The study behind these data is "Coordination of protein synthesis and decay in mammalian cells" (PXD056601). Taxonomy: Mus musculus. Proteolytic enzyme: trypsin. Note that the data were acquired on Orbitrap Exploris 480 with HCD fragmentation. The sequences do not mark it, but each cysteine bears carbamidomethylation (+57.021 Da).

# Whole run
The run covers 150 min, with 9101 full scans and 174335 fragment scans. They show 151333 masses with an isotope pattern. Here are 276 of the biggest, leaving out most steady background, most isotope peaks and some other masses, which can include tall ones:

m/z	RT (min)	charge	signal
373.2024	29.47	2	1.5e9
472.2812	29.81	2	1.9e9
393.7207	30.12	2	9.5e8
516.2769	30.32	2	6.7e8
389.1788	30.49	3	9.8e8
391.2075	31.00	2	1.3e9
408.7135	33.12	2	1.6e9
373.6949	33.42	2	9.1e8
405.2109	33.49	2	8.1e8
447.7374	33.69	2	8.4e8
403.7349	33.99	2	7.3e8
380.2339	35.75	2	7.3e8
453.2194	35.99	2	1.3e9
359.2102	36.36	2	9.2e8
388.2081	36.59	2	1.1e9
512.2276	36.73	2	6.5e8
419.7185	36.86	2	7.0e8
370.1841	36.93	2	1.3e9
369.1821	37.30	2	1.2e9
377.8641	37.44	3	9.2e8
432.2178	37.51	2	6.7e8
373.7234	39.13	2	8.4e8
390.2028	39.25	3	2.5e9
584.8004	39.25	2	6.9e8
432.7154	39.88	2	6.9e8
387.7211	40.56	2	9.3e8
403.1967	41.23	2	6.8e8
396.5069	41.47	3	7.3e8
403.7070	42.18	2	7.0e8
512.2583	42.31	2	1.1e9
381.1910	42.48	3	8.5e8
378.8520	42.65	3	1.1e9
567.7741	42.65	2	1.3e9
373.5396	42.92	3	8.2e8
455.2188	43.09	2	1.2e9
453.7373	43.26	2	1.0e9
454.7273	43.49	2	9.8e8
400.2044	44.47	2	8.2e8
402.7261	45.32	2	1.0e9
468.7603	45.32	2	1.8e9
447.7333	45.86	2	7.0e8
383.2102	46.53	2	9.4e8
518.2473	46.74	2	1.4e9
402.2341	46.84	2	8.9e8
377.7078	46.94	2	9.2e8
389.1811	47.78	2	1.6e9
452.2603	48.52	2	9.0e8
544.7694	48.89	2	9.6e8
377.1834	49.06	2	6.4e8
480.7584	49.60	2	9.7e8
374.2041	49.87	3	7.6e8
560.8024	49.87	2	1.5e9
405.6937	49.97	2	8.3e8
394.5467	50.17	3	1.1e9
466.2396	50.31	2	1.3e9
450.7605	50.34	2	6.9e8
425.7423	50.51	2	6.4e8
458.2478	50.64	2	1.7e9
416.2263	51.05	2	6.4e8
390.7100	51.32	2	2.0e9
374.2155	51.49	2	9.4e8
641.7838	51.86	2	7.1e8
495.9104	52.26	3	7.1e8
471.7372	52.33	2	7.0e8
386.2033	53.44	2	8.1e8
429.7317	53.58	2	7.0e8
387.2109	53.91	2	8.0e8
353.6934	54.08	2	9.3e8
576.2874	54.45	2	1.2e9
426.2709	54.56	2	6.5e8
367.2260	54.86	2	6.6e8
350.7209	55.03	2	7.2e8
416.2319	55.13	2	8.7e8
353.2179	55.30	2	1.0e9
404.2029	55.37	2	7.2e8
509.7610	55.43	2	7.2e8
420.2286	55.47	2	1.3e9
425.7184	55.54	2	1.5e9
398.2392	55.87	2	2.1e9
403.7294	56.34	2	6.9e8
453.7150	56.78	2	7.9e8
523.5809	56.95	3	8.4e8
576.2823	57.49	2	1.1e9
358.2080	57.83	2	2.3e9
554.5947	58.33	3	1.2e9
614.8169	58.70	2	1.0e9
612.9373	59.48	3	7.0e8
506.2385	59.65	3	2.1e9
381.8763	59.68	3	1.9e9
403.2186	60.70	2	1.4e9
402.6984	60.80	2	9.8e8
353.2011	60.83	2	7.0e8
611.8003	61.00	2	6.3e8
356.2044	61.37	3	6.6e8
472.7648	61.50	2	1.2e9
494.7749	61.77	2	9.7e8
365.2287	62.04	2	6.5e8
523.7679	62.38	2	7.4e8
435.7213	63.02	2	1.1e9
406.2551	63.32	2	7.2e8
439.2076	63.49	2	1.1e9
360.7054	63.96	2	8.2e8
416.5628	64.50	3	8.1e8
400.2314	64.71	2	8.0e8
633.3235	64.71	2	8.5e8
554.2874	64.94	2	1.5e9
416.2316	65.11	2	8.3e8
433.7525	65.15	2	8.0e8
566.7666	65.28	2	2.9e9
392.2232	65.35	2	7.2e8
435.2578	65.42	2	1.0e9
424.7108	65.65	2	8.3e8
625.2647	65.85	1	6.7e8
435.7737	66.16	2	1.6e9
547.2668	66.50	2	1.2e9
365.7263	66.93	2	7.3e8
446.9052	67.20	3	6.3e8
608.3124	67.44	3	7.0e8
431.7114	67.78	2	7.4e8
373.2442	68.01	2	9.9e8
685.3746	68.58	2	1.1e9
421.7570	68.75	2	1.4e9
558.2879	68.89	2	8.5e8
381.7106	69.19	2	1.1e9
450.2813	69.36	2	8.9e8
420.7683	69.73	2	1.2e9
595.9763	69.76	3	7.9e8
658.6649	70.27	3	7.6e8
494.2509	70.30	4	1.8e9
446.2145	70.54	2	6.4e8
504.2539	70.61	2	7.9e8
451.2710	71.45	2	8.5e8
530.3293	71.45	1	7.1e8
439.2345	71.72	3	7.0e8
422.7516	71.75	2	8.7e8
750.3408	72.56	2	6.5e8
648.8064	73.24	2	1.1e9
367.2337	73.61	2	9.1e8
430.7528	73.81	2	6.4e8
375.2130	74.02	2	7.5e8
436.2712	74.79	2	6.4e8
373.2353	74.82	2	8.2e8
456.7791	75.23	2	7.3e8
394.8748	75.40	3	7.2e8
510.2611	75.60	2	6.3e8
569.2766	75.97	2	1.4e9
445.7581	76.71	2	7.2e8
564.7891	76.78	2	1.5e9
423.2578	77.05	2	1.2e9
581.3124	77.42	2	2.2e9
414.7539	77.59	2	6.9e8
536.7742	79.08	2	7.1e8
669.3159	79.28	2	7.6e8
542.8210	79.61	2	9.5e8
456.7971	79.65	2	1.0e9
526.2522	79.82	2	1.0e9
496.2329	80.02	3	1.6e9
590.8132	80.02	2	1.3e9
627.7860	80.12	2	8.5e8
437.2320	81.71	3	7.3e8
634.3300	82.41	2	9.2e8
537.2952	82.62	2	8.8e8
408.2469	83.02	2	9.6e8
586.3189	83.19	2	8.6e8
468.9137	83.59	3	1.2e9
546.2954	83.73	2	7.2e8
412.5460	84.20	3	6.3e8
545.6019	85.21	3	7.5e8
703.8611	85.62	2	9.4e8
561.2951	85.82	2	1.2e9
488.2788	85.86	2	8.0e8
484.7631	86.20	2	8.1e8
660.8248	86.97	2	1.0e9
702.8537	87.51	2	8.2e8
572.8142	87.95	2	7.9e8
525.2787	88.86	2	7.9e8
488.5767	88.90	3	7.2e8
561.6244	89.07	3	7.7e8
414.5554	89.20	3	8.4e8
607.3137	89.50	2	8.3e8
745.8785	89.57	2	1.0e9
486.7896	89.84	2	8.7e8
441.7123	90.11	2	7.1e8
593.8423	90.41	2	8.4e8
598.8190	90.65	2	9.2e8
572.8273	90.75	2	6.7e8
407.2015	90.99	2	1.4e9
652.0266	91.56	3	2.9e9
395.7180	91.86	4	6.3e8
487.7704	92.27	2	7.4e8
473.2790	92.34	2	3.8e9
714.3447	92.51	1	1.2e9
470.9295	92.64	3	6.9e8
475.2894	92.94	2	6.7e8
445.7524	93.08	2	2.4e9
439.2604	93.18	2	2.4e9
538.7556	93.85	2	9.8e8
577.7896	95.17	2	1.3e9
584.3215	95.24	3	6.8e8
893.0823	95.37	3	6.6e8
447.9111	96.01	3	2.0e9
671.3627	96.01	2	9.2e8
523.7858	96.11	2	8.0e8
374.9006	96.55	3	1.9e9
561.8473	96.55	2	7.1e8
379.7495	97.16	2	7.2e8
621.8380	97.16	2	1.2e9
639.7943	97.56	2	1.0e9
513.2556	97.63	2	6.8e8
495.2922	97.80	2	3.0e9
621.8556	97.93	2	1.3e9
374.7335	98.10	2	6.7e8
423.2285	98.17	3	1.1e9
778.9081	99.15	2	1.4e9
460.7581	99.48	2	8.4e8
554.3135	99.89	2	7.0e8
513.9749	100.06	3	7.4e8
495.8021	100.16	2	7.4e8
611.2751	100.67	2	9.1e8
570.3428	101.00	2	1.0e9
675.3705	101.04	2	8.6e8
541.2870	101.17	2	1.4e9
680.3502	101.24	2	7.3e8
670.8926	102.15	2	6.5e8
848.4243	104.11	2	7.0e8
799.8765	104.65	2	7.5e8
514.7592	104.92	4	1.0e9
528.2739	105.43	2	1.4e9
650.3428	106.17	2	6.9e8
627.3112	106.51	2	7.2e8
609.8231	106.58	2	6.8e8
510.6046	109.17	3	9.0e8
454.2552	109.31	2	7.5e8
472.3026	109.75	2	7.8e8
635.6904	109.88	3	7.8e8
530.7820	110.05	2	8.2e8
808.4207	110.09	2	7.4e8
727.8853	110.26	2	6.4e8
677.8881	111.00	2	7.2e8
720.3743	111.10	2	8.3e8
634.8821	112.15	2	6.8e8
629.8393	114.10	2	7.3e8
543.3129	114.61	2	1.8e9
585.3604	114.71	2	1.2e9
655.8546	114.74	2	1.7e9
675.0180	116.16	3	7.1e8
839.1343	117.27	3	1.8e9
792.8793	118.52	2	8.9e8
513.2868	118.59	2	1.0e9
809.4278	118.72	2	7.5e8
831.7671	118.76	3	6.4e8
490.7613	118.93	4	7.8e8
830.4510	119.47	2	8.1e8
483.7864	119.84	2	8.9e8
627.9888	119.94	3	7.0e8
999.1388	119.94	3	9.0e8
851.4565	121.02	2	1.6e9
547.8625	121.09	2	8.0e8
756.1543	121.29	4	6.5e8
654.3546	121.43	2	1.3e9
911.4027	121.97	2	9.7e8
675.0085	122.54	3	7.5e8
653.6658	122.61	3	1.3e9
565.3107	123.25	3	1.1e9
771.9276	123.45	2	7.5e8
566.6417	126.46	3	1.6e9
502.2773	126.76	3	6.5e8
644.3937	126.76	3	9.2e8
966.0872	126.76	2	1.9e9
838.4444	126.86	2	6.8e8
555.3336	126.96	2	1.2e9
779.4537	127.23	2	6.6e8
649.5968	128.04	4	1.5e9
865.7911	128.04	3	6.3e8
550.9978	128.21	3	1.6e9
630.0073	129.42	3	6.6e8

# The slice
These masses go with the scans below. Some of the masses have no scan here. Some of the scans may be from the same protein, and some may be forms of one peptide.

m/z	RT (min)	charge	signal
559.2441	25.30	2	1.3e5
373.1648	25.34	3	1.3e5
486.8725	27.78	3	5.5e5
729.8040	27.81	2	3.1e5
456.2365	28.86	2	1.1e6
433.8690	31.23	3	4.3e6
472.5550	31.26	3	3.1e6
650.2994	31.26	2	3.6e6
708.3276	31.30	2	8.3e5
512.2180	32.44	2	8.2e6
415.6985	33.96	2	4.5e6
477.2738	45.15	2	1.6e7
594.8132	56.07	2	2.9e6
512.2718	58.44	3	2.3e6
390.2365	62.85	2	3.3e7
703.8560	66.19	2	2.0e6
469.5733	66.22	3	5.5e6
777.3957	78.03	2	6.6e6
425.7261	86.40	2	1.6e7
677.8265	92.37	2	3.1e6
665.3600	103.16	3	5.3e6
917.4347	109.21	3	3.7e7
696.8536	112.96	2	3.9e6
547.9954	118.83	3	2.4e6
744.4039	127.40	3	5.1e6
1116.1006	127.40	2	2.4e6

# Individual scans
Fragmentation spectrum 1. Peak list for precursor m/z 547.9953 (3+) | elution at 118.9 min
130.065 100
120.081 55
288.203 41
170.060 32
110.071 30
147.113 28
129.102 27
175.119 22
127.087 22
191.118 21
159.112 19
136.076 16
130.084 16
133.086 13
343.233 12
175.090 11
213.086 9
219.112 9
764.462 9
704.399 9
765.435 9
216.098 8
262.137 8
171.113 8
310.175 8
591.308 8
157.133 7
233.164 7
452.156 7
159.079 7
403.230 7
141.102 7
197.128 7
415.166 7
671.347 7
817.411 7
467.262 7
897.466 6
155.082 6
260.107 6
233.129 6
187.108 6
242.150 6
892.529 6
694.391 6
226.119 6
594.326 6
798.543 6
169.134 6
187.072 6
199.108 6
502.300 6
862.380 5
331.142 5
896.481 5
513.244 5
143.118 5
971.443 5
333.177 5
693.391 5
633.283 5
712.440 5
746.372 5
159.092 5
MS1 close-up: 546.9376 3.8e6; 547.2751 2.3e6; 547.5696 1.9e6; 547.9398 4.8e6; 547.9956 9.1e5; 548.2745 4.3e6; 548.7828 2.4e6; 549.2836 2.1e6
Ion assignments: no assignments
Best match: unknown

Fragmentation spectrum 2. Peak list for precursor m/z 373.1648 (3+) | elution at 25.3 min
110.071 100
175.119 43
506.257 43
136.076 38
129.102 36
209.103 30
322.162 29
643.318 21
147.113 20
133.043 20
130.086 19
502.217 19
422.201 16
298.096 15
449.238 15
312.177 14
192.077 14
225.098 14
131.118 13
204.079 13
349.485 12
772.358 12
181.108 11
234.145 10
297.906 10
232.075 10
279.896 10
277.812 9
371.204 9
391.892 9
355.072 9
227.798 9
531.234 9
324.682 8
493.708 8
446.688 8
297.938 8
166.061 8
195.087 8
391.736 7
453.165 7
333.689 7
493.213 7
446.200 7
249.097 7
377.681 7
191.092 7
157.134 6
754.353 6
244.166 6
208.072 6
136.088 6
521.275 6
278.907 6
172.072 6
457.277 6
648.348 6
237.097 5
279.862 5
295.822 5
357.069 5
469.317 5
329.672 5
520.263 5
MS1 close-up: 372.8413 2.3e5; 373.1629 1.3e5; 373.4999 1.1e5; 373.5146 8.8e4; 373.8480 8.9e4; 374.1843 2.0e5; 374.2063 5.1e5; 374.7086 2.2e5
Ion assignments:
- y1+ +K, 147.113
- y2+ +S, 234.145
- y3+ +H, 371.204
- y4+ +C, 531.234
- y8+++, 349.485
- b2+ +AH, 209.103
- y1-H2O+, 129.102
- y1-NH3+, 130.086
- y7-NH3++, 446.688
- b2-H2O+, 191.092
- a2+, 181.108
- immonium H, 110.071
- immonium C(cam), 133.043
- immonium Y, 136.076
Best match: AHQSYCHSK
Assignment confidence: 99%
Protein: Ran-binding protein 9 (Ranbp9, P69566)
Another precursor seems to contribute: LCAEHGHHR (3+), giving y1+ 175.119, y2+ 312.177, y3+ 449.238, y4+ 506.257, y5+ 643.318, y6+ 772.358

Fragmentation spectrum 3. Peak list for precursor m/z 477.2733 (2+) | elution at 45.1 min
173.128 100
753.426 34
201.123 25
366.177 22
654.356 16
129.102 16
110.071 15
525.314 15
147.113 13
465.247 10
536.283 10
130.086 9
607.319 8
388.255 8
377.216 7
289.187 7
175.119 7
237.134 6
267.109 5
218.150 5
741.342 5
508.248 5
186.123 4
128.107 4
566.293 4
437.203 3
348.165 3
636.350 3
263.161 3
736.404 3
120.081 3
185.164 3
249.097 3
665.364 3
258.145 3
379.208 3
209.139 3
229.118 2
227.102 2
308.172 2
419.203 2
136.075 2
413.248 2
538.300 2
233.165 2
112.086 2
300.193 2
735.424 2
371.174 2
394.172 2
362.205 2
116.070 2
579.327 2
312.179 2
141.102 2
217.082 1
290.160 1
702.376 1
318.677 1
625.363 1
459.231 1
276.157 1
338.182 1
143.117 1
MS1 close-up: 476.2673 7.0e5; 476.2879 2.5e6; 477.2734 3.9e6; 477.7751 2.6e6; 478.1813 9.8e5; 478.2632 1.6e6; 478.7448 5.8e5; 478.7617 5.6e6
Ion assignments:
- y1+ +K, 147.113
- y2+ +A, 218.150
- y3+ +A, 289.187
- y4+ +V, 388.255
- y5+ +H, 525.314
- y5++, 263.161
- y6+ +E, 654.356
- y7+ +V, 753.426
- y7++, 377.216
- b2+ +SI, 201.123
- b3+ +V, 300.193
- b5+ +EH, 566.293
- b6+ +V, 665.364
- b7+ +A, 736.404
- y1-H2O+, 129.102
- y1-NH3+, 130.086
- y6-H2O+, 636.350
- y6-H2O++, 318.677
- a2+, 173.128
- a5+, 538.300
- int HV-CO, 209.139
- int VE, 229.118
- int HV, 237.134
- int EH-H2O, 249.097
- int EH, 267.109
- int HVA, 308.172
- int VEH-H2O, 348.165
- int VEH, 366.177
- int HVAA, 379.208
- int VEHV, 465.247
- immonium H, 110.071
Best match: SIVEHVAAK
Assignment confidence: 99%
Protein: Phosphoserine phosphatase (Psph, Q99LS3)

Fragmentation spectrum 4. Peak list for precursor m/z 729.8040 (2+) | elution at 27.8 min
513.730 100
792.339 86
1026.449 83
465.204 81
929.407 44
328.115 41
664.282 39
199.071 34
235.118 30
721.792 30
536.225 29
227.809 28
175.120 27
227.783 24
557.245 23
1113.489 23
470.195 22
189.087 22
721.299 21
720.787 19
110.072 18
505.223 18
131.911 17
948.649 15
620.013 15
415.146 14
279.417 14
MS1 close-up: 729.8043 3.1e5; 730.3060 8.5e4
Ion assignments:
- y1+ +R, 175.120
- y4+ +CSN, 536.225
- y5+ +Q, 664.282
- y6+ +Q, 792.339
- y7+ +H, 929.407
- y7++, 465.204
- y8+ +P, 1026.449
- y8++, 513.730
- y9+ +S, 1113.489
- y9++, 557.245
- y8-NH3++, 505.223
- b2-H2O+, 199.071
- b3-H2O+, 328.115
- b4-H2O+, 415.146
- a2+, 189.087
- p-H2O++, 720.787
- p-NH3++, 721.299
- int PH, 235.118
- immonium H, 110.072
Best match: DTESPHQQCSNR
Assignment confidence: 99%
Protein: Ankyrin repeat and KH domain containing 1 (Ankhd1, E9PUR0)

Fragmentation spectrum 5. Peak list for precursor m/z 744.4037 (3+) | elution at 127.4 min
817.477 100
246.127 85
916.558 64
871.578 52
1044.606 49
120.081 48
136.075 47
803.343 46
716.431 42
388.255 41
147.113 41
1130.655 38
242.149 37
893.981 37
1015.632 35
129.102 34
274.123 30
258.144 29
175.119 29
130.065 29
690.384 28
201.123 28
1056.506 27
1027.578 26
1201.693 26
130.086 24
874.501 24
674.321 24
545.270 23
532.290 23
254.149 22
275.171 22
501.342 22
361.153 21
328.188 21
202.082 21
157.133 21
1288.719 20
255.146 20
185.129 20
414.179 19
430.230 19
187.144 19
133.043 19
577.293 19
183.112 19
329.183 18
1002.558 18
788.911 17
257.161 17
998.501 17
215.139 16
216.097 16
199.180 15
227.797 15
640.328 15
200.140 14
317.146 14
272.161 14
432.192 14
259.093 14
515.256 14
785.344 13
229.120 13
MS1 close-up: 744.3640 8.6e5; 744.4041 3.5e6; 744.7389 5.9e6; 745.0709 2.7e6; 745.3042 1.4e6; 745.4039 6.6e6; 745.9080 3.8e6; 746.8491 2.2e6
Ion assignments:
- y1+ +K, 147.113
- y2+ +Q, 275.171
- y3+ +L, 388.255
- y4+ +I, 501.342
- y6+ +SQ, 716.431
- y7+ +T, 817.477
- y8+ +V, 916.558
- y9+ +Q, 1044.606
- b2+ +CL, 274.123
- b3+ +S, 361.153
- b4+ +A, 432.192
- b5+ +L, 545.270
- b6+ +E, 674.321
- y1-H2O+, 129.102
- y1-NH3+, 130.086
- y2-H2O+, 257.161
- y2-NH3+, 258.144
- y9-NH3+, 1027.578
- b4-H2O+, 414.179
- b7-H2O+, 785.344
- b10-H2O+, 1056.506
- a1+, 133.043
- a2+, 246.127
- int AL-CO, 157.133
- int LS-H2O, 183.112
- int AL, 185.129
- int TL-CO, 187.144
- int LS, 201.123
- int TL, 215.139
- int SQ, 216.097
- int LQ, 242.149
- int LSA-H2O, 254.149
- int EE, 259.093
- int LSA, 272.161
- int TSQ, 317.146
- int QVT, 329.183
- int TSQI, 430.230
Best match: CLSALEELGTLQVTSQILQK
Assignment confidence: 99%
Protein: Hepatoma-derived growth factor-related protein 2 (Hdgfl2, Q3UMU9)

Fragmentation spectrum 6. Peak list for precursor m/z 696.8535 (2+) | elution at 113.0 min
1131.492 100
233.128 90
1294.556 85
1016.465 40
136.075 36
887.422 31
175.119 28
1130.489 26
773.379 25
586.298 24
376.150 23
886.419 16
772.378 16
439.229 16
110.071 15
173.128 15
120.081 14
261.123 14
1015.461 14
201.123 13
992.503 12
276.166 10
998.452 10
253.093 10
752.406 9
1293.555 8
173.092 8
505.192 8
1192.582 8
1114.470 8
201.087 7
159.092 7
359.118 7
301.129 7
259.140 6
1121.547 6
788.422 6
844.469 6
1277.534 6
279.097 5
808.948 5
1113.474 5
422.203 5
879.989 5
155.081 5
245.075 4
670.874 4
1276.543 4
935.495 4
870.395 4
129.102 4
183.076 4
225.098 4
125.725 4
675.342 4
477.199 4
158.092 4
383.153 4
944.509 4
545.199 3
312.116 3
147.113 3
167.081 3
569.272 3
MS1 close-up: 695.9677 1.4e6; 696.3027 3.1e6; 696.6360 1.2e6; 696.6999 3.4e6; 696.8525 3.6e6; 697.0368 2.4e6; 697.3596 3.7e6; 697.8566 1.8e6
Ion assignments:
- y1+ +R, 175.119
- y8+, 992.503
- y9+ +E, 1121.547
- y10+ +A, 1192.582
- b2+ +SL, 201.123
- y1-NH3+, 158.092
- a2+, 173.128
- immonium F, 120.081
Best match: SLAEGFLEEELR
Assignment confidence: 90%
Protein: Single-strand selective monofunctional uracil DNA glycosylase (Smug1, Q6P5C5)

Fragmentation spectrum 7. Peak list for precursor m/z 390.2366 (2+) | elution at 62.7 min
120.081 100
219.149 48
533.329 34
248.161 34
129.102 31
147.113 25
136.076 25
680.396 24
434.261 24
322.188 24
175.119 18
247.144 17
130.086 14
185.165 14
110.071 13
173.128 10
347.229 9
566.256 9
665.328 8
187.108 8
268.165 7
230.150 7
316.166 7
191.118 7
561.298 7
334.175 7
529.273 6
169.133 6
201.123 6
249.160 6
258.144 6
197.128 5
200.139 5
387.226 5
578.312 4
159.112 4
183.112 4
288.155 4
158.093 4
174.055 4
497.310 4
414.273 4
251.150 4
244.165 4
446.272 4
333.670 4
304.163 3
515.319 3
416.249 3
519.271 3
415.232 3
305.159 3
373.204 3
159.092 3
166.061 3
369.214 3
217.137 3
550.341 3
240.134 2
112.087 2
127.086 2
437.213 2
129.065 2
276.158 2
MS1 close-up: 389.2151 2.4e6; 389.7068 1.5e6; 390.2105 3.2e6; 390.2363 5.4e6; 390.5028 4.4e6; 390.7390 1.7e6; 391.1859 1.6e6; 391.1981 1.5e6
Ion assignments:
- y1+ +K, 147.113
- y2+ +T, 248.161
- y3+ +V, 347.229
- y4+ +S, 434.261
- y5+ +V, 533.329
- y6+ +F, 680.396
- b2+ +VF, 247.144
- y1-H2O+, 129.102
- y1-NH3+, 130.086
- y2-H2O+, 230.150
- y4-H2O+, 416.249
- y5-H2O+, 515.319
- b4-H2O+, 415.232
- a2+, 219.149
- int VS-CO, 159.112
- int VT-CO, 173.128
- int VT-H2O, 183.112
- int VS, 187.108
- int VT, 201.123
- int SVT, 288.155
- int FVS-H2O, 316.166
- int FVS, 334.175
- int VSVT, 387.226
- immonium F, 120.081
Best match: VFVSVTK
Assignment confidence: 99%
Protein: Ceramide synthase 5 (Cers5, Q9D6K9)

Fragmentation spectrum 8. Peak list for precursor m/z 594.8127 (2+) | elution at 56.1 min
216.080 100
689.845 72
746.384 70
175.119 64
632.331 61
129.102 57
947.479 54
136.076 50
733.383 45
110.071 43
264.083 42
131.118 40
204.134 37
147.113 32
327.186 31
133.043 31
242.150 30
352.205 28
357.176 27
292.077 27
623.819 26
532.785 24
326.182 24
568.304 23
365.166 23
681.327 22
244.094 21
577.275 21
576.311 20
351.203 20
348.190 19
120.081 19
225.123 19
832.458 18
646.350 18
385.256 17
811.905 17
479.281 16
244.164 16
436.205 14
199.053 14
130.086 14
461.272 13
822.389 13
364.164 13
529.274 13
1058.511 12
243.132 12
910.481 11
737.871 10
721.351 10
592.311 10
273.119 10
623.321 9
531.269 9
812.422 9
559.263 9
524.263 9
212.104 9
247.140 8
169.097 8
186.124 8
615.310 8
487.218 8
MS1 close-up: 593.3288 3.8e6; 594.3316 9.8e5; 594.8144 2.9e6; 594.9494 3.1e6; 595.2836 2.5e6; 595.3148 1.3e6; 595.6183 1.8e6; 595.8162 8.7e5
Ion assignments:
- y1+ +K, 147.113
- y3+ +NS, 348.190
- y4+ +L, 461.272
- y6+ +GQ, 646.350
- y7+ +S, 733.383
- y8+ +V, 832.458
- y9+ +D, 947.479
- b2+ +LQ, 242.150
- b3+ +D, 357.176
- y1-H2O+, 129.102
- y1-NH3+, 130.086
- y10-NH3+, 1058.511
- y10-H2O++, 529.274
- b2-NH3+, 225.123
Best match: LQDVSGQLNSK
Assignment confidence: 99%
Protein: Bromodomain-containing protein 3 (Brd3, Q8K2F0)

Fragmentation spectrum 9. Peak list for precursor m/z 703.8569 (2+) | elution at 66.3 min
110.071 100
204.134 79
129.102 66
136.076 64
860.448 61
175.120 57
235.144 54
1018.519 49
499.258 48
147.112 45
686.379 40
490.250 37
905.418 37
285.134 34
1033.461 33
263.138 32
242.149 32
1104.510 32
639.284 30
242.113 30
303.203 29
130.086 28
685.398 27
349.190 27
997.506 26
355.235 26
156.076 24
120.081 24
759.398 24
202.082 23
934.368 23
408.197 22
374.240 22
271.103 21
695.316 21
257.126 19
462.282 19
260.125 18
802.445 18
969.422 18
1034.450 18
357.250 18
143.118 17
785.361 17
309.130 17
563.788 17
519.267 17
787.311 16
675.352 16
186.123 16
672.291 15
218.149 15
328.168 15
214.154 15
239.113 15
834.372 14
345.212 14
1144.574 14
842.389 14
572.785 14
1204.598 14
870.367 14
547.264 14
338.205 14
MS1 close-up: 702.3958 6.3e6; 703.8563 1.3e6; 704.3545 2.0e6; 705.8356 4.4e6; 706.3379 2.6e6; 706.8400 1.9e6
Ion assignments:
- y1+ +K, 147.112
- y2+ +G, 204.134
- y3+ +V, 303.203
- y4+ +A, 374.240
- y8+, 759.398
- y9+ +T, 860.448
- y10+ +H, 997.506
- y10++, 499.258
- y11+ +F, 1144.574
- y11++, 572.785
- b2+ +VY, 263.138
- b4+ +FH, 547.264
- b7+ +TDA, 834.372
- b8+ +A, 905.418
- b9+ +Q, 1033.461
- b10+ +A, 1104.510
- y1-H2O+, 129.102
- y1-NH3+, 130.086
- y2-H2O+, 186.123
- y10-H2O++, 490.250
- y11-H2O++, 563.788
- a2+, 235.144
- a4+, 519.267
- int HT, 239.113
- int FH, 285.134
- immonium H, 110.071
- immonium F, 120.081
- immonium Y, 136.076
Best match: VYFHTDAAQAVGK
Assignment confidence: 99%
Protein: Cysteine desulfurase (Nfs1, Q9Z1J3)

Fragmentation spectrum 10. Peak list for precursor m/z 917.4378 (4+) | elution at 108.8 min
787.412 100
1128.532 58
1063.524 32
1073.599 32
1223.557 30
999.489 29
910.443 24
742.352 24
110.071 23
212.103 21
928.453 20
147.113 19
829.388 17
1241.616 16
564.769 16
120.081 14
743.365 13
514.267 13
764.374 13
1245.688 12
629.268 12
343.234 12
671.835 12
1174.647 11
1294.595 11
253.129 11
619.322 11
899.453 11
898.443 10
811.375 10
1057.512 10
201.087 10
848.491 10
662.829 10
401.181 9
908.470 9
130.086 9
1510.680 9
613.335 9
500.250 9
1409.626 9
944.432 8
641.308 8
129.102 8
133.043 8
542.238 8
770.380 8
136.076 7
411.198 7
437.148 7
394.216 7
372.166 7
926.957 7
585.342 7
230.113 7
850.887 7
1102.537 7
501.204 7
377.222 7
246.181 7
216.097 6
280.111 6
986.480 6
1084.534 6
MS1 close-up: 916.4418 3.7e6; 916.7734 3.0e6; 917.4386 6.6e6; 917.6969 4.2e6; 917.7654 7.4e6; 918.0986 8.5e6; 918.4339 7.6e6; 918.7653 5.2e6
Ion assignments:
- y1+ +K, 147.113
- y2+ +V, 246.181
- y3+ +P, 343.234
- y5+ +QN, 585.342
- y8+ +DED, 944.432
- y9+ +L, 1057.512
- y18++, 926.957
- y21++ +SDI, 1084.534
- y31+++, 1102.537
- b3+ +ASA, 230.113
- b16++, 850.887
- y1-H2O+, 129.102
- y1-NH3+, 130.086
- b3-H2O+, 212.103
- immonium H, 110.071
- immonium F, 120.081
Best match: ASAMSSQLHSLTHFSDISALTGGTAHLDEDQNPVK with an M+1 precursor
Assignment confidence: 85%
Lower-ranked matches: ASAMSSQ(deam)LHSLTHFSDISALTGGTAHLDEDQNPVK [5%]
Protein: Neuroguidin (Ngdn, Q9DB96)

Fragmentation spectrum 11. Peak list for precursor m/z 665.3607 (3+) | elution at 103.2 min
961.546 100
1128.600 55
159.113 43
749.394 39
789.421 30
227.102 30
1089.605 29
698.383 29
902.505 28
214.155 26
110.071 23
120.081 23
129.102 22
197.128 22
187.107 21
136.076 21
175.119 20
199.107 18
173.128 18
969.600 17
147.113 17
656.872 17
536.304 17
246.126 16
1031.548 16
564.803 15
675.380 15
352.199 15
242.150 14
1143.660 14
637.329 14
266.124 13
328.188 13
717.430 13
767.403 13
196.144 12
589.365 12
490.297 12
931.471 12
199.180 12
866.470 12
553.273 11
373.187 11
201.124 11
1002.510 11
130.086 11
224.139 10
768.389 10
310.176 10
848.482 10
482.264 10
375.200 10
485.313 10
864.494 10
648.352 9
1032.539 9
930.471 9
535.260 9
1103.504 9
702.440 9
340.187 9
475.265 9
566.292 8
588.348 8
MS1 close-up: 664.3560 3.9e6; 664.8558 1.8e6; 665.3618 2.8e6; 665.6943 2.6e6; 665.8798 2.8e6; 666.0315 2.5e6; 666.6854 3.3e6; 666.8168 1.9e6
Ion assignments:
- y1+ +R, 175.119
- y4+ +NVS, 475.265
- y5+ +L, 588.348
- y6+ +S, 675.380
- y7+ +N, 789.421
- y8+ +L, 902.505
- y9+ +E, 1031.548
- y10+ +P, 1128.600
- y10++, 564.803
- b2+ +HQ, 266.124
- b5+ +LSS, 553.273
- b7+ +LT, 767.403
- b8+ +V, 866.470
- b9++ +P, 482.264
- b5-H2O+, 535.260
- b6-H2O+, 648.352
- b7-H2O+, 749.394
- b7-H2O++, 375.200
- int PEL, 340.187
- immonium H, 110.071
Best match: HQLSSLTVPELNSLNVSR
Assignment confidence: 99%
Protein: Ran-binding protein 9 (Ranbp9, P69566)

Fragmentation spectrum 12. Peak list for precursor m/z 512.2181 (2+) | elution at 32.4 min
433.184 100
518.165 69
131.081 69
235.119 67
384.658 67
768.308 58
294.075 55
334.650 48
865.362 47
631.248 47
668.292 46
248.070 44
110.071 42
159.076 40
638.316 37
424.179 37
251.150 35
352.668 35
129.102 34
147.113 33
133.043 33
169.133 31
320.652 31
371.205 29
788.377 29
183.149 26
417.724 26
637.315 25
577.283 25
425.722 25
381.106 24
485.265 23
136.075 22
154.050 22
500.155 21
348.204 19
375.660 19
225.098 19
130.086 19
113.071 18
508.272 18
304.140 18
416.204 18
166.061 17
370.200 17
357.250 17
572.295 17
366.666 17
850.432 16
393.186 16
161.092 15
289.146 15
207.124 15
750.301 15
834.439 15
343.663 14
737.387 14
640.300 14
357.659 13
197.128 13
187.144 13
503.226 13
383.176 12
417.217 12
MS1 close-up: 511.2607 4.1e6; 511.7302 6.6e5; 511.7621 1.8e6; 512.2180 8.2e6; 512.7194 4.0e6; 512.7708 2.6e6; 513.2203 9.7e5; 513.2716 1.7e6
Ion assignments:
- y2+ +CD, 294.075
- y3+ +S, 381.106
- y4+ +H, 518.165
- y5+ +L, 631.248
- y6+ +H, 768.308
- y6++, 384.658
- y7+ +P, 865.362
- y7++, 433.184
- b2+ +AS, 159.076
- b4+ +PH, 393.186
- y4-H2O+, 500.155
- y6-H2O+, 750.301
- y7-H2O++, 424.179
- a2+, 131.081
- int PHL, 348.204
- int PHLH, 485.265
- int PHLHS, 572.295
- immonium H, 110.071
- immonium C(cam), 133.043
Best match: ASPHLHSCD
Assignment confidence: 99%
Protein: Ceramide synthase 5 (Cers5, Q9D6K9)

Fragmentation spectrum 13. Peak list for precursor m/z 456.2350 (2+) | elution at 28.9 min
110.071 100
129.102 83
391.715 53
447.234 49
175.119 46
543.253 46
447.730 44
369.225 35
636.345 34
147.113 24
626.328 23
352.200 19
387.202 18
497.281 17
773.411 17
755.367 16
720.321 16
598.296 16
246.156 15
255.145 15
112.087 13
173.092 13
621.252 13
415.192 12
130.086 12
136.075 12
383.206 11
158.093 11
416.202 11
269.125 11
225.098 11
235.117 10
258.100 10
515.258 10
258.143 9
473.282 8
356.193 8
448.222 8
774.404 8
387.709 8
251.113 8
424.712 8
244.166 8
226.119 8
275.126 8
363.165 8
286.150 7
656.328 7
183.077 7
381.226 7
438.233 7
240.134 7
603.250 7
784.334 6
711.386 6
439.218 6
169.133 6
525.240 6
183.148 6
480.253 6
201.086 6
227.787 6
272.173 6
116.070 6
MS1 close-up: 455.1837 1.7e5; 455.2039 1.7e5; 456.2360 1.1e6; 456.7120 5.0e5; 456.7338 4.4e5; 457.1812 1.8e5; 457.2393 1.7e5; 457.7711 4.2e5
Ion assignments:
- y1+ +R, 175.119
- y2+ +P, 272.173
- y3+ +P, 369.225
- y4+ +Q, 497.281
- y5+ +E, 626.328
- y6++ +R, 391.715
- b2+ +ER, 286.150
- b3+ +E, 415.192
- b4+ +Q, 543.253
- y1-NH3+, 158.093
- y2-NH3+, 255.145
- y3-NH3+, 352.200
- y4-NH3+, 480.253
- y6-NH3++, 383.206
- b2-NH3+, 269.125
- b4-H2O+, 525.240
- b6-NH3+, 720.321
- a3+, 387.202
- a4+, 515.258
- p-H2O++, 447.234
- p-NH3++, 447.730
- int QP, 226.119
- immonium R-NH3, 112.087
Best match: EREQPPR
Assignment confidence: 85%
Lower-ranked matches: REEQPPR [5%]

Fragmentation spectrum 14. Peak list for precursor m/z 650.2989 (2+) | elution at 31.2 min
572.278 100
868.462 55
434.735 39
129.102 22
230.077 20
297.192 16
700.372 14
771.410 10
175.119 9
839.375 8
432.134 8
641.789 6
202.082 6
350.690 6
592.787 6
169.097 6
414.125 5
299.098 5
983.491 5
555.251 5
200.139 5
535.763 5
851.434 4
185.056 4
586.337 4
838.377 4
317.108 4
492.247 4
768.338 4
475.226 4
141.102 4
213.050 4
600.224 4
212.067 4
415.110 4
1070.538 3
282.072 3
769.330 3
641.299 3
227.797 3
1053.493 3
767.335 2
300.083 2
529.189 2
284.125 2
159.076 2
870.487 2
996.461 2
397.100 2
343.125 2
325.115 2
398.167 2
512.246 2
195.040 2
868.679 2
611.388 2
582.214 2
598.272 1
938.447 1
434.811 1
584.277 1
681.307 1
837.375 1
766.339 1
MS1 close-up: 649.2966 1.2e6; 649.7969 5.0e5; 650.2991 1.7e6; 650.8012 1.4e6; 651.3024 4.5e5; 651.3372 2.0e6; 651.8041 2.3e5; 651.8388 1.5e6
Ion assignments:
- y1+ +R, 175.119
- y4+ +GNE, 475.226
- y5+ +P, 572.278
- y6+ +K, 700.372
- y6++, 350.690
- y7+ +A, 771.410
- y8+ +P, 868.462
- y8++, 434.735
- y9+ +D, 983.491
- y9++, 492.247
- y10++ +S, 535.763
- y11++ +N, 592.787
- b2+ +DN, 230.077
- b3+ +S, 317.108
- b4+ +D, 432.134
- b5+ +P, 529.189
- b6+ +A, 600.224
- y5-NH3+, 555.251
- y8-NH3+, 851.434
- y10-NH3+, 1053.493
- y11-NH3++, 584.277
- b2-H2O+, 212.067
- b2-NH3+, 213.050
- b3-H2O+, 299.098
- b3-NH3+, 300.083
- b4-H2O+, 414.125
- b4-NH3+, 415.110
- b6-H2O+, 582.214
- a2+, 202.082
- p-H2O++, 641.299
- p-NH3++, 641.789
- int PA-CO, 141.102
- int PA, 169.097
- int AK, 200.139
- int DPA, 284.125
- int PAK, 297.192
- int PGNE, 398.167
Best match: DNSDPAKPGNER
Assignment confidence: 99%
Protein: Hepatoma-derived growth factor-related protein 2 (Hdgfl2, Q3UMU9)

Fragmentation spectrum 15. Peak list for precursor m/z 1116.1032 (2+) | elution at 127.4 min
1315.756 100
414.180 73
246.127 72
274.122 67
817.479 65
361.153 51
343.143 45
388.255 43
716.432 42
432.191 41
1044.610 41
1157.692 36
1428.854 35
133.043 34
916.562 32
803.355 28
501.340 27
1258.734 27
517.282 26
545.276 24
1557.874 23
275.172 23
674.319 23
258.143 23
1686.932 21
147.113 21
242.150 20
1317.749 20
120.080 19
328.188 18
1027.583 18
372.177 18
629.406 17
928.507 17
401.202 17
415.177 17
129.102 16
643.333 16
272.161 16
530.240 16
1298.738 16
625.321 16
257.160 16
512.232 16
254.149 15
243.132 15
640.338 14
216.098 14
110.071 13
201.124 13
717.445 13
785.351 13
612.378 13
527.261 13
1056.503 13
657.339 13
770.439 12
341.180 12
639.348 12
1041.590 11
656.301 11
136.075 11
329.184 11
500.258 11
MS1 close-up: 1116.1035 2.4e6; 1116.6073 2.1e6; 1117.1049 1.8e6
The same neutral mass as scan 5, at another charge and at about the same time. Recurring here: that scan's b6+, y1+, y2+, y3+, y4+, y6+, y7+ and y9+.
Ion assignments:
- y1+ +K, 147.113
- y2+ +Q, 275.172
- y3+ +L, 388.255
- y4+ +I, 501.340
- y5+ +Q, 629.406
- y6+ +S, 716.432
- y7+ +T, 817.479
- y9+ +QV, 1044.610
- y10+ +L, 1157.692
- y11+ +T, 1258.734
- y12+ +G, 1315.756
- y13+ +L, 1428.854
- y14+ +E, 1557.874
- y15+ +E, 1686.932
- b2+ +CL, 274.122
- b3+ +S, 361.153
- b4+ +A, 432.191
- b5+ +L, 545.276
- b6+ +E, 674.319
- b7+ +E, 803.355
- y1-H2O+, 129.102
- y2-H2O+, 257.160
- y2-NH3+, 258.143
- y5-NH3+, 612.378
- y9-NH3+, 1027.583
- y12-NH3+, 1298.738
- y14-H2O++, 770.439
- b3-H2O+, 343.143
- b4-H2O+, 414.180
- b5-H2O+, 527.261
- b6-H2O+, 656.301
- b7-H2O+, 785.351
- b10-H2O+, 1056.503
- a1+, 133.043
- a2+, 246.127
- a5+, 517.282
- int LS, 201.124
- int SQ, 216.098
- int LQ, 242.150
- int LE, 243.132
- int LSA-H2O, 254.149
- int LSA, 272.161
- int QVT, 329.184
- int LEE, 372.177
- int SALE, 401.202
Best match: CLSALEELGTLQVTSQILQK
Assignment confidence: 99%
Protein: Hepatoma-derived growth factor-related protein 2 (Hdgfl2, Q3UMU9)

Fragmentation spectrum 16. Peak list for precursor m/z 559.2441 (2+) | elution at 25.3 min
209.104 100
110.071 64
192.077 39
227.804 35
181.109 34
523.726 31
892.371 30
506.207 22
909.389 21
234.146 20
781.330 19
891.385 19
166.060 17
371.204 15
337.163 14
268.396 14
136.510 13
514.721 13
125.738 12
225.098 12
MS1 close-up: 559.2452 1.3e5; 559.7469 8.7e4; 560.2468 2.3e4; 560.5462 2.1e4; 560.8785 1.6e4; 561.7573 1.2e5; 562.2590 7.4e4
The same neutral mass as scan 2, at another charge and at about the same time. Recurring here: that scan's b2+, y2+ and y3+.
Ion assignments:
- y2+ +SK, 234.146
- y3+ +H, 371.204
- y6+ +SYC, 781.330
- y7+ +Q, 909.389
- y8++ +H, 523.726
- b2+ +AH, 209.104
- b3+ +Q, 337.163
- y7-H2O+, 891.385
- y7-NH3+, 892.371
- y8-H2O++, 514.721
- a2+, 181.109
- int HS, 225.098
- immonium H, 110.071
Best match: AHQSYCHSK
Assignment confidence: 99%
Protein: Ran-binding protein 9 (Ranbp9, P69566)

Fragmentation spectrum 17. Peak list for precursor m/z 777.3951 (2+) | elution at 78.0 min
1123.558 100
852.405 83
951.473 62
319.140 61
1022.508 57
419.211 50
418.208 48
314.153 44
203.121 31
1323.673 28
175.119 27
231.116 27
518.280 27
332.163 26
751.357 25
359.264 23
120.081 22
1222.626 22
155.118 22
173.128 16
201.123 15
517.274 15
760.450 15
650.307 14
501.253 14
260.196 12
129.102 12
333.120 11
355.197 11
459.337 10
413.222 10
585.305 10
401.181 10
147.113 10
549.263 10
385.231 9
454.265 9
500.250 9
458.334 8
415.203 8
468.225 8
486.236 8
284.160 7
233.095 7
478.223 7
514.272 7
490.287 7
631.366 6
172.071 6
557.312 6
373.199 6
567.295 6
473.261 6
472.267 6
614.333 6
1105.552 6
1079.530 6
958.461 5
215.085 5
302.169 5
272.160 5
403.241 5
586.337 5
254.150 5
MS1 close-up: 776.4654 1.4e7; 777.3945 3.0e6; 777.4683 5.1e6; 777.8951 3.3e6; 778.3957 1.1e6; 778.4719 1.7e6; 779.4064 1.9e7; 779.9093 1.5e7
Ion assignments:
- y1+ +R, 175.119
- y4+ +TSD, 478.223
- y5+ +A, 549.263
- y6+ +T, 650.307
- y7+ +T, 751.357
- y8+ +T, 852.405
- y9+ +V, 951.473
- y10+ +A, 1022.508
- y11+ +T, 1123.558
- y12+ +V, 1222.626
- y13+ +T, 1323.673
- b2+ +VM, 231.116
- b3+ +T, 332.163
- y11-H2O+, 1105.552
- b3-H2O+, 314.153
- b4-H2O+, 413.222
- b5-H2O+, 514.272
- b6-H2O+, 585.305
- a2+, 203.121
- int TV-CO, 173.128
- int TV, 201.123
- int MT-H2O, 215.085
- int MT, 233.095
- int VTA-H2O, 254.150
- int VTA, 272.160
- int TVT-H2O, 284.160
- int TVT, 302.169
Best match: VMTVTAVTTTATSDR
Assignment confidence: 99%
Protein: Hepatoma-derived growth factor-related protein 2 (Hdgfl2, Q3UMU9)

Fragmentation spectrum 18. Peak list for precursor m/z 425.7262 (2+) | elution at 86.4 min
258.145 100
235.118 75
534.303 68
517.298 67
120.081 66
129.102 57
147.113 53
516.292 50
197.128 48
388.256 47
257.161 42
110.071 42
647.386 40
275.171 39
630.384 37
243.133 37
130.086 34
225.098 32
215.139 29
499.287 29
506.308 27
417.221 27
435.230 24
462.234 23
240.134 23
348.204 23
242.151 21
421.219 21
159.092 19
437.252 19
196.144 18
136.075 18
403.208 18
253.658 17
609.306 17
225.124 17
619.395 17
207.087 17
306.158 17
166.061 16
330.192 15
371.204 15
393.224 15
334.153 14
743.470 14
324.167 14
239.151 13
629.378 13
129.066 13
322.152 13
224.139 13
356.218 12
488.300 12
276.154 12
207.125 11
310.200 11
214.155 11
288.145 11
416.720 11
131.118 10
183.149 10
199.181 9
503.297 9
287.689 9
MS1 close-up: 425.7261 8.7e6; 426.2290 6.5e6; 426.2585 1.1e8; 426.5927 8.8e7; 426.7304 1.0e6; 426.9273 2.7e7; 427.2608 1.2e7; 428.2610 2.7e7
Ion assignments:
- y2+ +M(ox)R, 322.152
- y3+ +V, 421.219
- y5+ +ST, 609.306
- b2+ +QL, 242.151
- b2-H2O+, 224.139
- b2-NH3+, 225.124
- a2+, 214.155
- p-H2O++, 416.720
- p-NH3++, 417.221
Best match: QLSTVM(ox)R
Assignment confidence: 55%
Protein: Glia-derived nexin (Serpine2, Q07235), if the peptide is right
Another precursor seems to contribute: LPHSVLLEIQK (3+), giving y1+ 147.113, y2+ 275.171, b3+ 348.204, y3+ 388.256, y4+ 517.298, b5+ 534.303, y5+ 630.384, b6+ 647.386, y6+ 743.470

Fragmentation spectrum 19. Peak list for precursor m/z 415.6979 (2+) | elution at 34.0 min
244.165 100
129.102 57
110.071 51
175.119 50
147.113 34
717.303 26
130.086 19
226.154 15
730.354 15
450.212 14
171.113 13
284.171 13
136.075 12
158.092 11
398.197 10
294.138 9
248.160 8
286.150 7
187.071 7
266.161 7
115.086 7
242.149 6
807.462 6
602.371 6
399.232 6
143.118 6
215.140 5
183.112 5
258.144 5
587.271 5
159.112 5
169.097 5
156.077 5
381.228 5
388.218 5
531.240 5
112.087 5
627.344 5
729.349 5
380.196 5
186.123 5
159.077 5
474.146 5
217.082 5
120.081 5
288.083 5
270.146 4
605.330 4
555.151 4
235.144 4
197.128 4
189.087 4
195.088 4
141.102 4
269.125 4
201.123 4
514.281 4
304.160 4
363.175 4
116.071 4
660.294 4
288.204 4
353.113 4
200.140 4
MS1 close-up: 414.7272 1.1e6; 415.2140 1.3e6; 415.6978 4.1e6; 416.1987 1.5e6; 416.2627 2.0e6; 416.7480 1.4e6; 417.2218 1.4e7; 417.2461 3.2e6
Ion assignments:
- y1+ +K, 147.113
- y2+ +P, 244.165
- y5+ +DGD, 531.240
- y7+ +GE, 717.303
- b2+ +IG, 171.113
- y1-H2O+, 129.102
- y1-NH3+, 130.086
- y2-H2O+, 226.154
- a2+, 143.118
- int DGD, 288.083
Best match: IGEDGDPK
Assignment confidence: 99%
Protein: RWD domain-containing protein 4 (Rwdd4, Q9CPR1)

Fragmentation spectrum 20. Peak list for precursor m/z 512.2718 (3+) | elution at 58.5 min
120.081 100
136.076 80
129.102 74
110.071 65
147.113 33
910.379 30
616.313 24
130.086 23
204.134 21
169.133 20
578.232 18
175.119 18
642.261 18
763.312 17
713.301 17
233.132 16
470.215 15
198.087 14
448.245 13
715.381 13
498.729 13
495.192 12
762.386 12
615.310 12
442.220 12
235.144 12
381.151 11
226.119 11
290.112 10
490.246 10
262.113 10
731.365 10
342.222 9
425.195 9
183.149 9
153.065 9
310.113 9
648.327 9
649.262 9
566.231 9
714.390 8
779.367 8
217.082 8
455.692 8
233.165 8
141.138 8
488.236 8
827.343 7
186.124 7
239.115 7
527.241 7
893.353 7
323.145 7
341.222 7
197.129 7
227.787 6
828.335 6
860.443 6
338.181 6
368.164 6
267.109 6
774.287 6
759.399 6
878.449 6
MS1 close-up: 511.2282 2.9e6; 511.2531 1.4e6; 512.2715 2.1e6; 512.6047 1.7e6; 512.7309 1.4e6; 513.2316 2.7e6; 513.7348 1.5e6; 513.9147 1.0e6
Compared with scan 9, this peptide measures about 128.09 Da heavier. Recurring here: that scan's y1+, y2+, y8+ and y9+.
Ion assignments:
- y1+ +K, 147.113
- y2+ +G, 204.134
- y8+, 759.399
- y9+ +T, 860.443
- b5++, 338.181
- y1-H2O+, 129.102
- y1-NH3+, 130.086
- y2-H2O+, 186.124
- y10-H2O++, 490.246
- immonium H, 110.071
- immonium F, 120.081
- immonium Y, 136.076
Best match: KVYFHTDAAQAVGK
Assignment confidence: 90%
Protein: Cysteine desulfurase (Nfs1, Q9Z1J3)

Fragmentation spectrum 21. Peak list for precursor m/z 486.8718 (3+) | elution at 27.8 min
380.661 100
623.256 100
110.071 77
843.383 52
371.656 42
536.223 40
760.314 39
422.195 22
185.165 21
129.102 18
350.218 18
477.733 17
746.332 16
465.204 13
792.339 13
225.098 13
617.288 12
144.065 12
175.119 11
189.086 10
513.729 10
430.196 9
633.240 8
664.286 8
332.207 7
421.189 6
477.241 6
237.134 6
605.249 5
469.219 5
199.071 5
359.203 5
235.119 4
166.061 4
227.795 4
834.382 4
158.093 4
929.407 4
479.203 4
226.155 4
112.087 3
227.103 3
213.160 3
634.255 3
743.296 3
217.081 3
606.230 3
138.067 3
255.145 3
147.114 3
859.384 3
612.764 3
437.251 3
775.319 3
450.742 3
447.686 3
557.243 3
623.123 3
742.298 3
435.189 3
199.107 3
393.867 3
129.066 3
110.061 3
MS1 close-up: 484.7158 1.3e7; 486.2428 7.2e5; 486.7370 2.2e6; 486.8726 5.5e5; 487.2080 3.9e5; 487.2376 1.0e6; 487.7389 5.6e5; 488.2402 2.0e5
The same neutral mass as scan 4, at another charge and at about the same time. Shared peaks include scan 4's y1+, y4+, y5+, y6+, y7+, y7++, y8++ and y9++.
Ion assignments:
- y1+ +R, 175.119
- y4+ +CSN, 536.223
- y5+ +Q, 664.286
- y6+ +Q, 792.339
- y7+ +H, 929.407
- y7++, 465.204
- y8++ +P, 513.729
- y9++ +S, 557.243
- b2+ +DT, 217.081
- y1-NH3+, 158.093
- y6-NH3+, 775.319
- y10-H2O++, 612.764
- b2-H2O+, 199.071
- a2+, 189.086
- immonium H, 110.071
- immonium R-NH3, 112.087
Best match: DTESPHQQCSNR
Assignment confidence: 99%
Protein: Ankyrin repeat and KH domain containing 1 (Ankhd1, E9PUR0)

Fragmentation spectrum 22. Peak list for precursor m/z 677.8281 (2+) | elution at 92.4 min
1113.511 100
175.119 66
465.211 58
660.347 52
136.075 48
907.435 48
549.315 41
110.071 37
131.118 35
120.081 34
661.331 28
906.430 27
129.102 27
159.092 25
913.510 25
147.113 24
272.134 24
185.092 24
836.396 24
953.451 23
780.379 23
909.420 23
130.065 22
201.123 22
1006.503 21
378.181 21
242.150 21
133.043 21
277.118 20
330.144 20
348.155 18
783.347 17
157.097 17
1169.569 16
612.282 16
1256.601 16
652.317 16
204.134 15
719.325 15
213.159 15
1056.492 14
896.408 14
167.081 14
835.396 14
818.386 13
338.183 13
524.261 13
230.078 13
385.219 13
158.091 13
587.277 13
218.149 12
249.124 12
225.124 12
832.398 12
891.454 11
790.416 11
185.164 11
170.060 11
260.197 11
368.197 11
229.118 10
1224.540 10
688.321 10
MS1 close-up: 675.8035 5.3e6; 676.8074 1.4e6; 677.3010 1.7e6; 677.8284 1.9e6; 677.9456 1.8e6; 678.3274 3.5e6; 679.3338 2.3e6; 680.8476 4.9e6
Ion assignments:
- y1+ +R, 175.119
- y2+ +Y, 338.183
- y3+ +W, 524.261
- y4+ +Q, 652.317
- y5+ +Q, 780.379
- y6+ +E, 909.420
- y7+ +F, 1056.492
- y8+ +G, 1113.511
- b2+ +LQ, 242.150
- y1-NH3+, 158.091
- y9-NH3+, 1224.540
- y9-H2O++, 612.282
- b2-NH3+, 225.124
- immonium F, 120.081
- immonium Y, 136.075
- immonium W, 159.092
Best match: LQGFEQQWYR
Assignment confidence: 99%
Protein: Beta-glucuronidase (Gusb, P12265)

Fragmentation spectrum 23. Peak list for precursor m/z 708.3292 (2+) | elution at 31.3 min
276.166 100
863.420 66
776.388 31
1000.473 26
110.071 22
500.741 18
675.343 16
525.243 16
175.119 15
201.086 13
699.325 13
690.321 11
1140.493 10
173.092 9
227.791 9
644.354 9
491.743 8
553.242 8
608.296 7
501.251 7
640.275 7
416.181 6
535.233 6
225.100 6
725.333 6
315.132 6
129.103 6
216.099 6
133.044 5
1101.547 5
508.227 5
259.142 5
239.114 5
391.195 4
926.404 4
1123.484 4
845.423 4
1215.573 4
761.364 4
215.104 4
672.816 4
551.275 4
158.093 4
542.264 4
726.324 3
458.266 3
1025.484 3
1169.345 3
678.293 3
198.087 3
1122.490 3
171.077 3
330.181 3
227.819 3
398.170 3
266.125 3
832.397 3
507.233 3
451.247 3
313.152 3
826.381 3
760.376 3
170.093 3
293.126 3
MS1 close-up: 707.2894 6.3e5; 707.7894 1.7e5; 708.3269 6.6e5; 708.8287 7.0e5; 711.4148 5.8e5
Ion assignments:
- y1+ +R, 175.119
- y2+ +T, 276.166
- y3+ +D, 391.195
- y6+ +GQV, 675.343
- y7+ +T, 776.388
- y8+ +S, 863.420
- y9+ +H, 1000.473
- y9++, 500.741
- y10+ +T, 1101.547
- y10++, 551.275
- y11+ +N, 1215.573
- y11++, 608.296
- y12++ +E, 672.816
- b2+ +AE, 201.086
- b3+ +N, 315.132
- b4+ +T, 416.181
- b5+ +H, 553.242
- b6+ +S, 640.275
- b9+ +TGQ, 926.404
- b10+ +V, 1025.484
- b11+ +D, 1140.493
- y1-NH3+, 158.093
- y2-NH3+, 259.142
- y8-H2O+, 845.423
- y9-H2O++, 491.743
- y10-H2O++, 542.264
- b4-H2O+, 398.170
- b5-H2O+, 535.233
- b11-H2O+, 1122.490
- b11-NH3+, 1123.484
- a2+, 173.092
- a5+, 525.243
- p-H2O++, 699.325
- int NT-H2O, 198.087
- int VD, 215.104
- int NT, 216.099
- int HS, 225.100
- int TH, 239.114
- immonium H, 110.071
Best match: AENTHSTGQVDTR
Assignment confidence: 99%
Protein: Ankyrin repeat and KH domain containing 1 (Ankhd1, E9PUR0)

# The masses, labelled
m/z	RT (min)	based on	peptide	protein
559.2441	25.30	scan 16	AHQSYCHSK	Ranbp9
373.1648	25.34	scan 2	AHQSYCHSK	Ranbp9
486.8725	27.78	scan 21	DTESPHQQCSNR	Ankhd1
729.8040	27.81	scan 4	DTESPHQQCSNR	Ankhd1
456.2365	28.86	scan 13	EREQPPR	-
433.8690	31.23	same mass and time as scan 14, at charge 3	DNSDPAKPGNER	Hdgfl2
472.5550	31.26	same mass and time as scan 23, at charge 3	AENTHSTGQVDTR	Ankhd1
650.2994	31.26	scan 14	DNSDPAKPGNER	Hdgfl2
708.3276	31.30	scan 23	AENTHSTGQVDTR	Ankhd1
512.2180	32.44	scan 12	ASPHLHSCD	Cers5
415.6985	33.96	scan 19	IGEDGDPK	Rwdd4
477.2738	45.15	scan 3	SIVEHVAAK	Psph
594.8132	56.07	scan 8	LQDVSGQLNSK	Brd3
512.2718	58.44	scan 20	KVYFHTDAAQAVGK	Nfs1
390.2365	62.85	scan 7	VFVSVTK	Cers5
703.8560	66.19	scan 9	VYFHTDAAQAVGK	Nfs1
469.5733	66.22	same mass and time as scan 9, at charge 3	VYFHTDAAQAVGK	Nfs1
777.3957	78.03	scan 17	VMTVTAVTTTATSDR	Hdgfl2
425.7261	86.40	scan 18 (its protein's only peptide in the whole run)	QLSTVM(ox)R (uncertain)	Serpine2, if the peptide is right (rests on one peptide)
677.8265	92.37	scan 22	LQGFEQQWYR	Gusb
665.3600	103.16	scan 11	HQLSSLTVPELNSLNVSR	Ranbp9
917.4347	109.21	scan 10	ASAMSSQLHSLTHFSDISALTGGTAHLDEDQNPVK with an M+1 precursor	Ngdn
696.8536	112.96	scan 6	SLAEGFLEEELR	Smug1
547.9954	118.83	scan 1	not assigned	-
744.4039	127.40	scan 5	CLSALEELGTLQVTSQILQK	Hdgfl2
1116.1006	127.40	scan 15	CLSALEELGTLQVTSQILQK	Hdgfl2

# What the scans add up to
- Scans 2, 11 and 16: 2 peptides of Ran-binding protein 9 (Ranbp9, P69566). These scans cover residues 447-473 of its 653 residues.
- Scans 4, 21 and 23: 2 peptides of Ankyrin repeat and KH domain containing 1 (Ankhd1, E9PUR0). These scans cover residues 198-210 and 868-879 of its 2548 residues.
- Scans 5, 14, 15 and 17: 3 peptides of Hepatoma-derived growth factor-related protein 2 (Hdgfl2, Q3UMU9). These scans cover residues 125-139, 492-511 and 638-649 of its 669 residues.
- Scans 7 and 12: 2 peptides of Ceramide synthase 5 (Cers5, Q9D6K9). These scans cover residues 95-101 and 406-414 of its 414 residues.
- Scans 9 and 20: 2 peptides of Cysteine desulfurase (Nfs1, Q9Z1J3). These scans cover residues 228-241 of its 459 residues.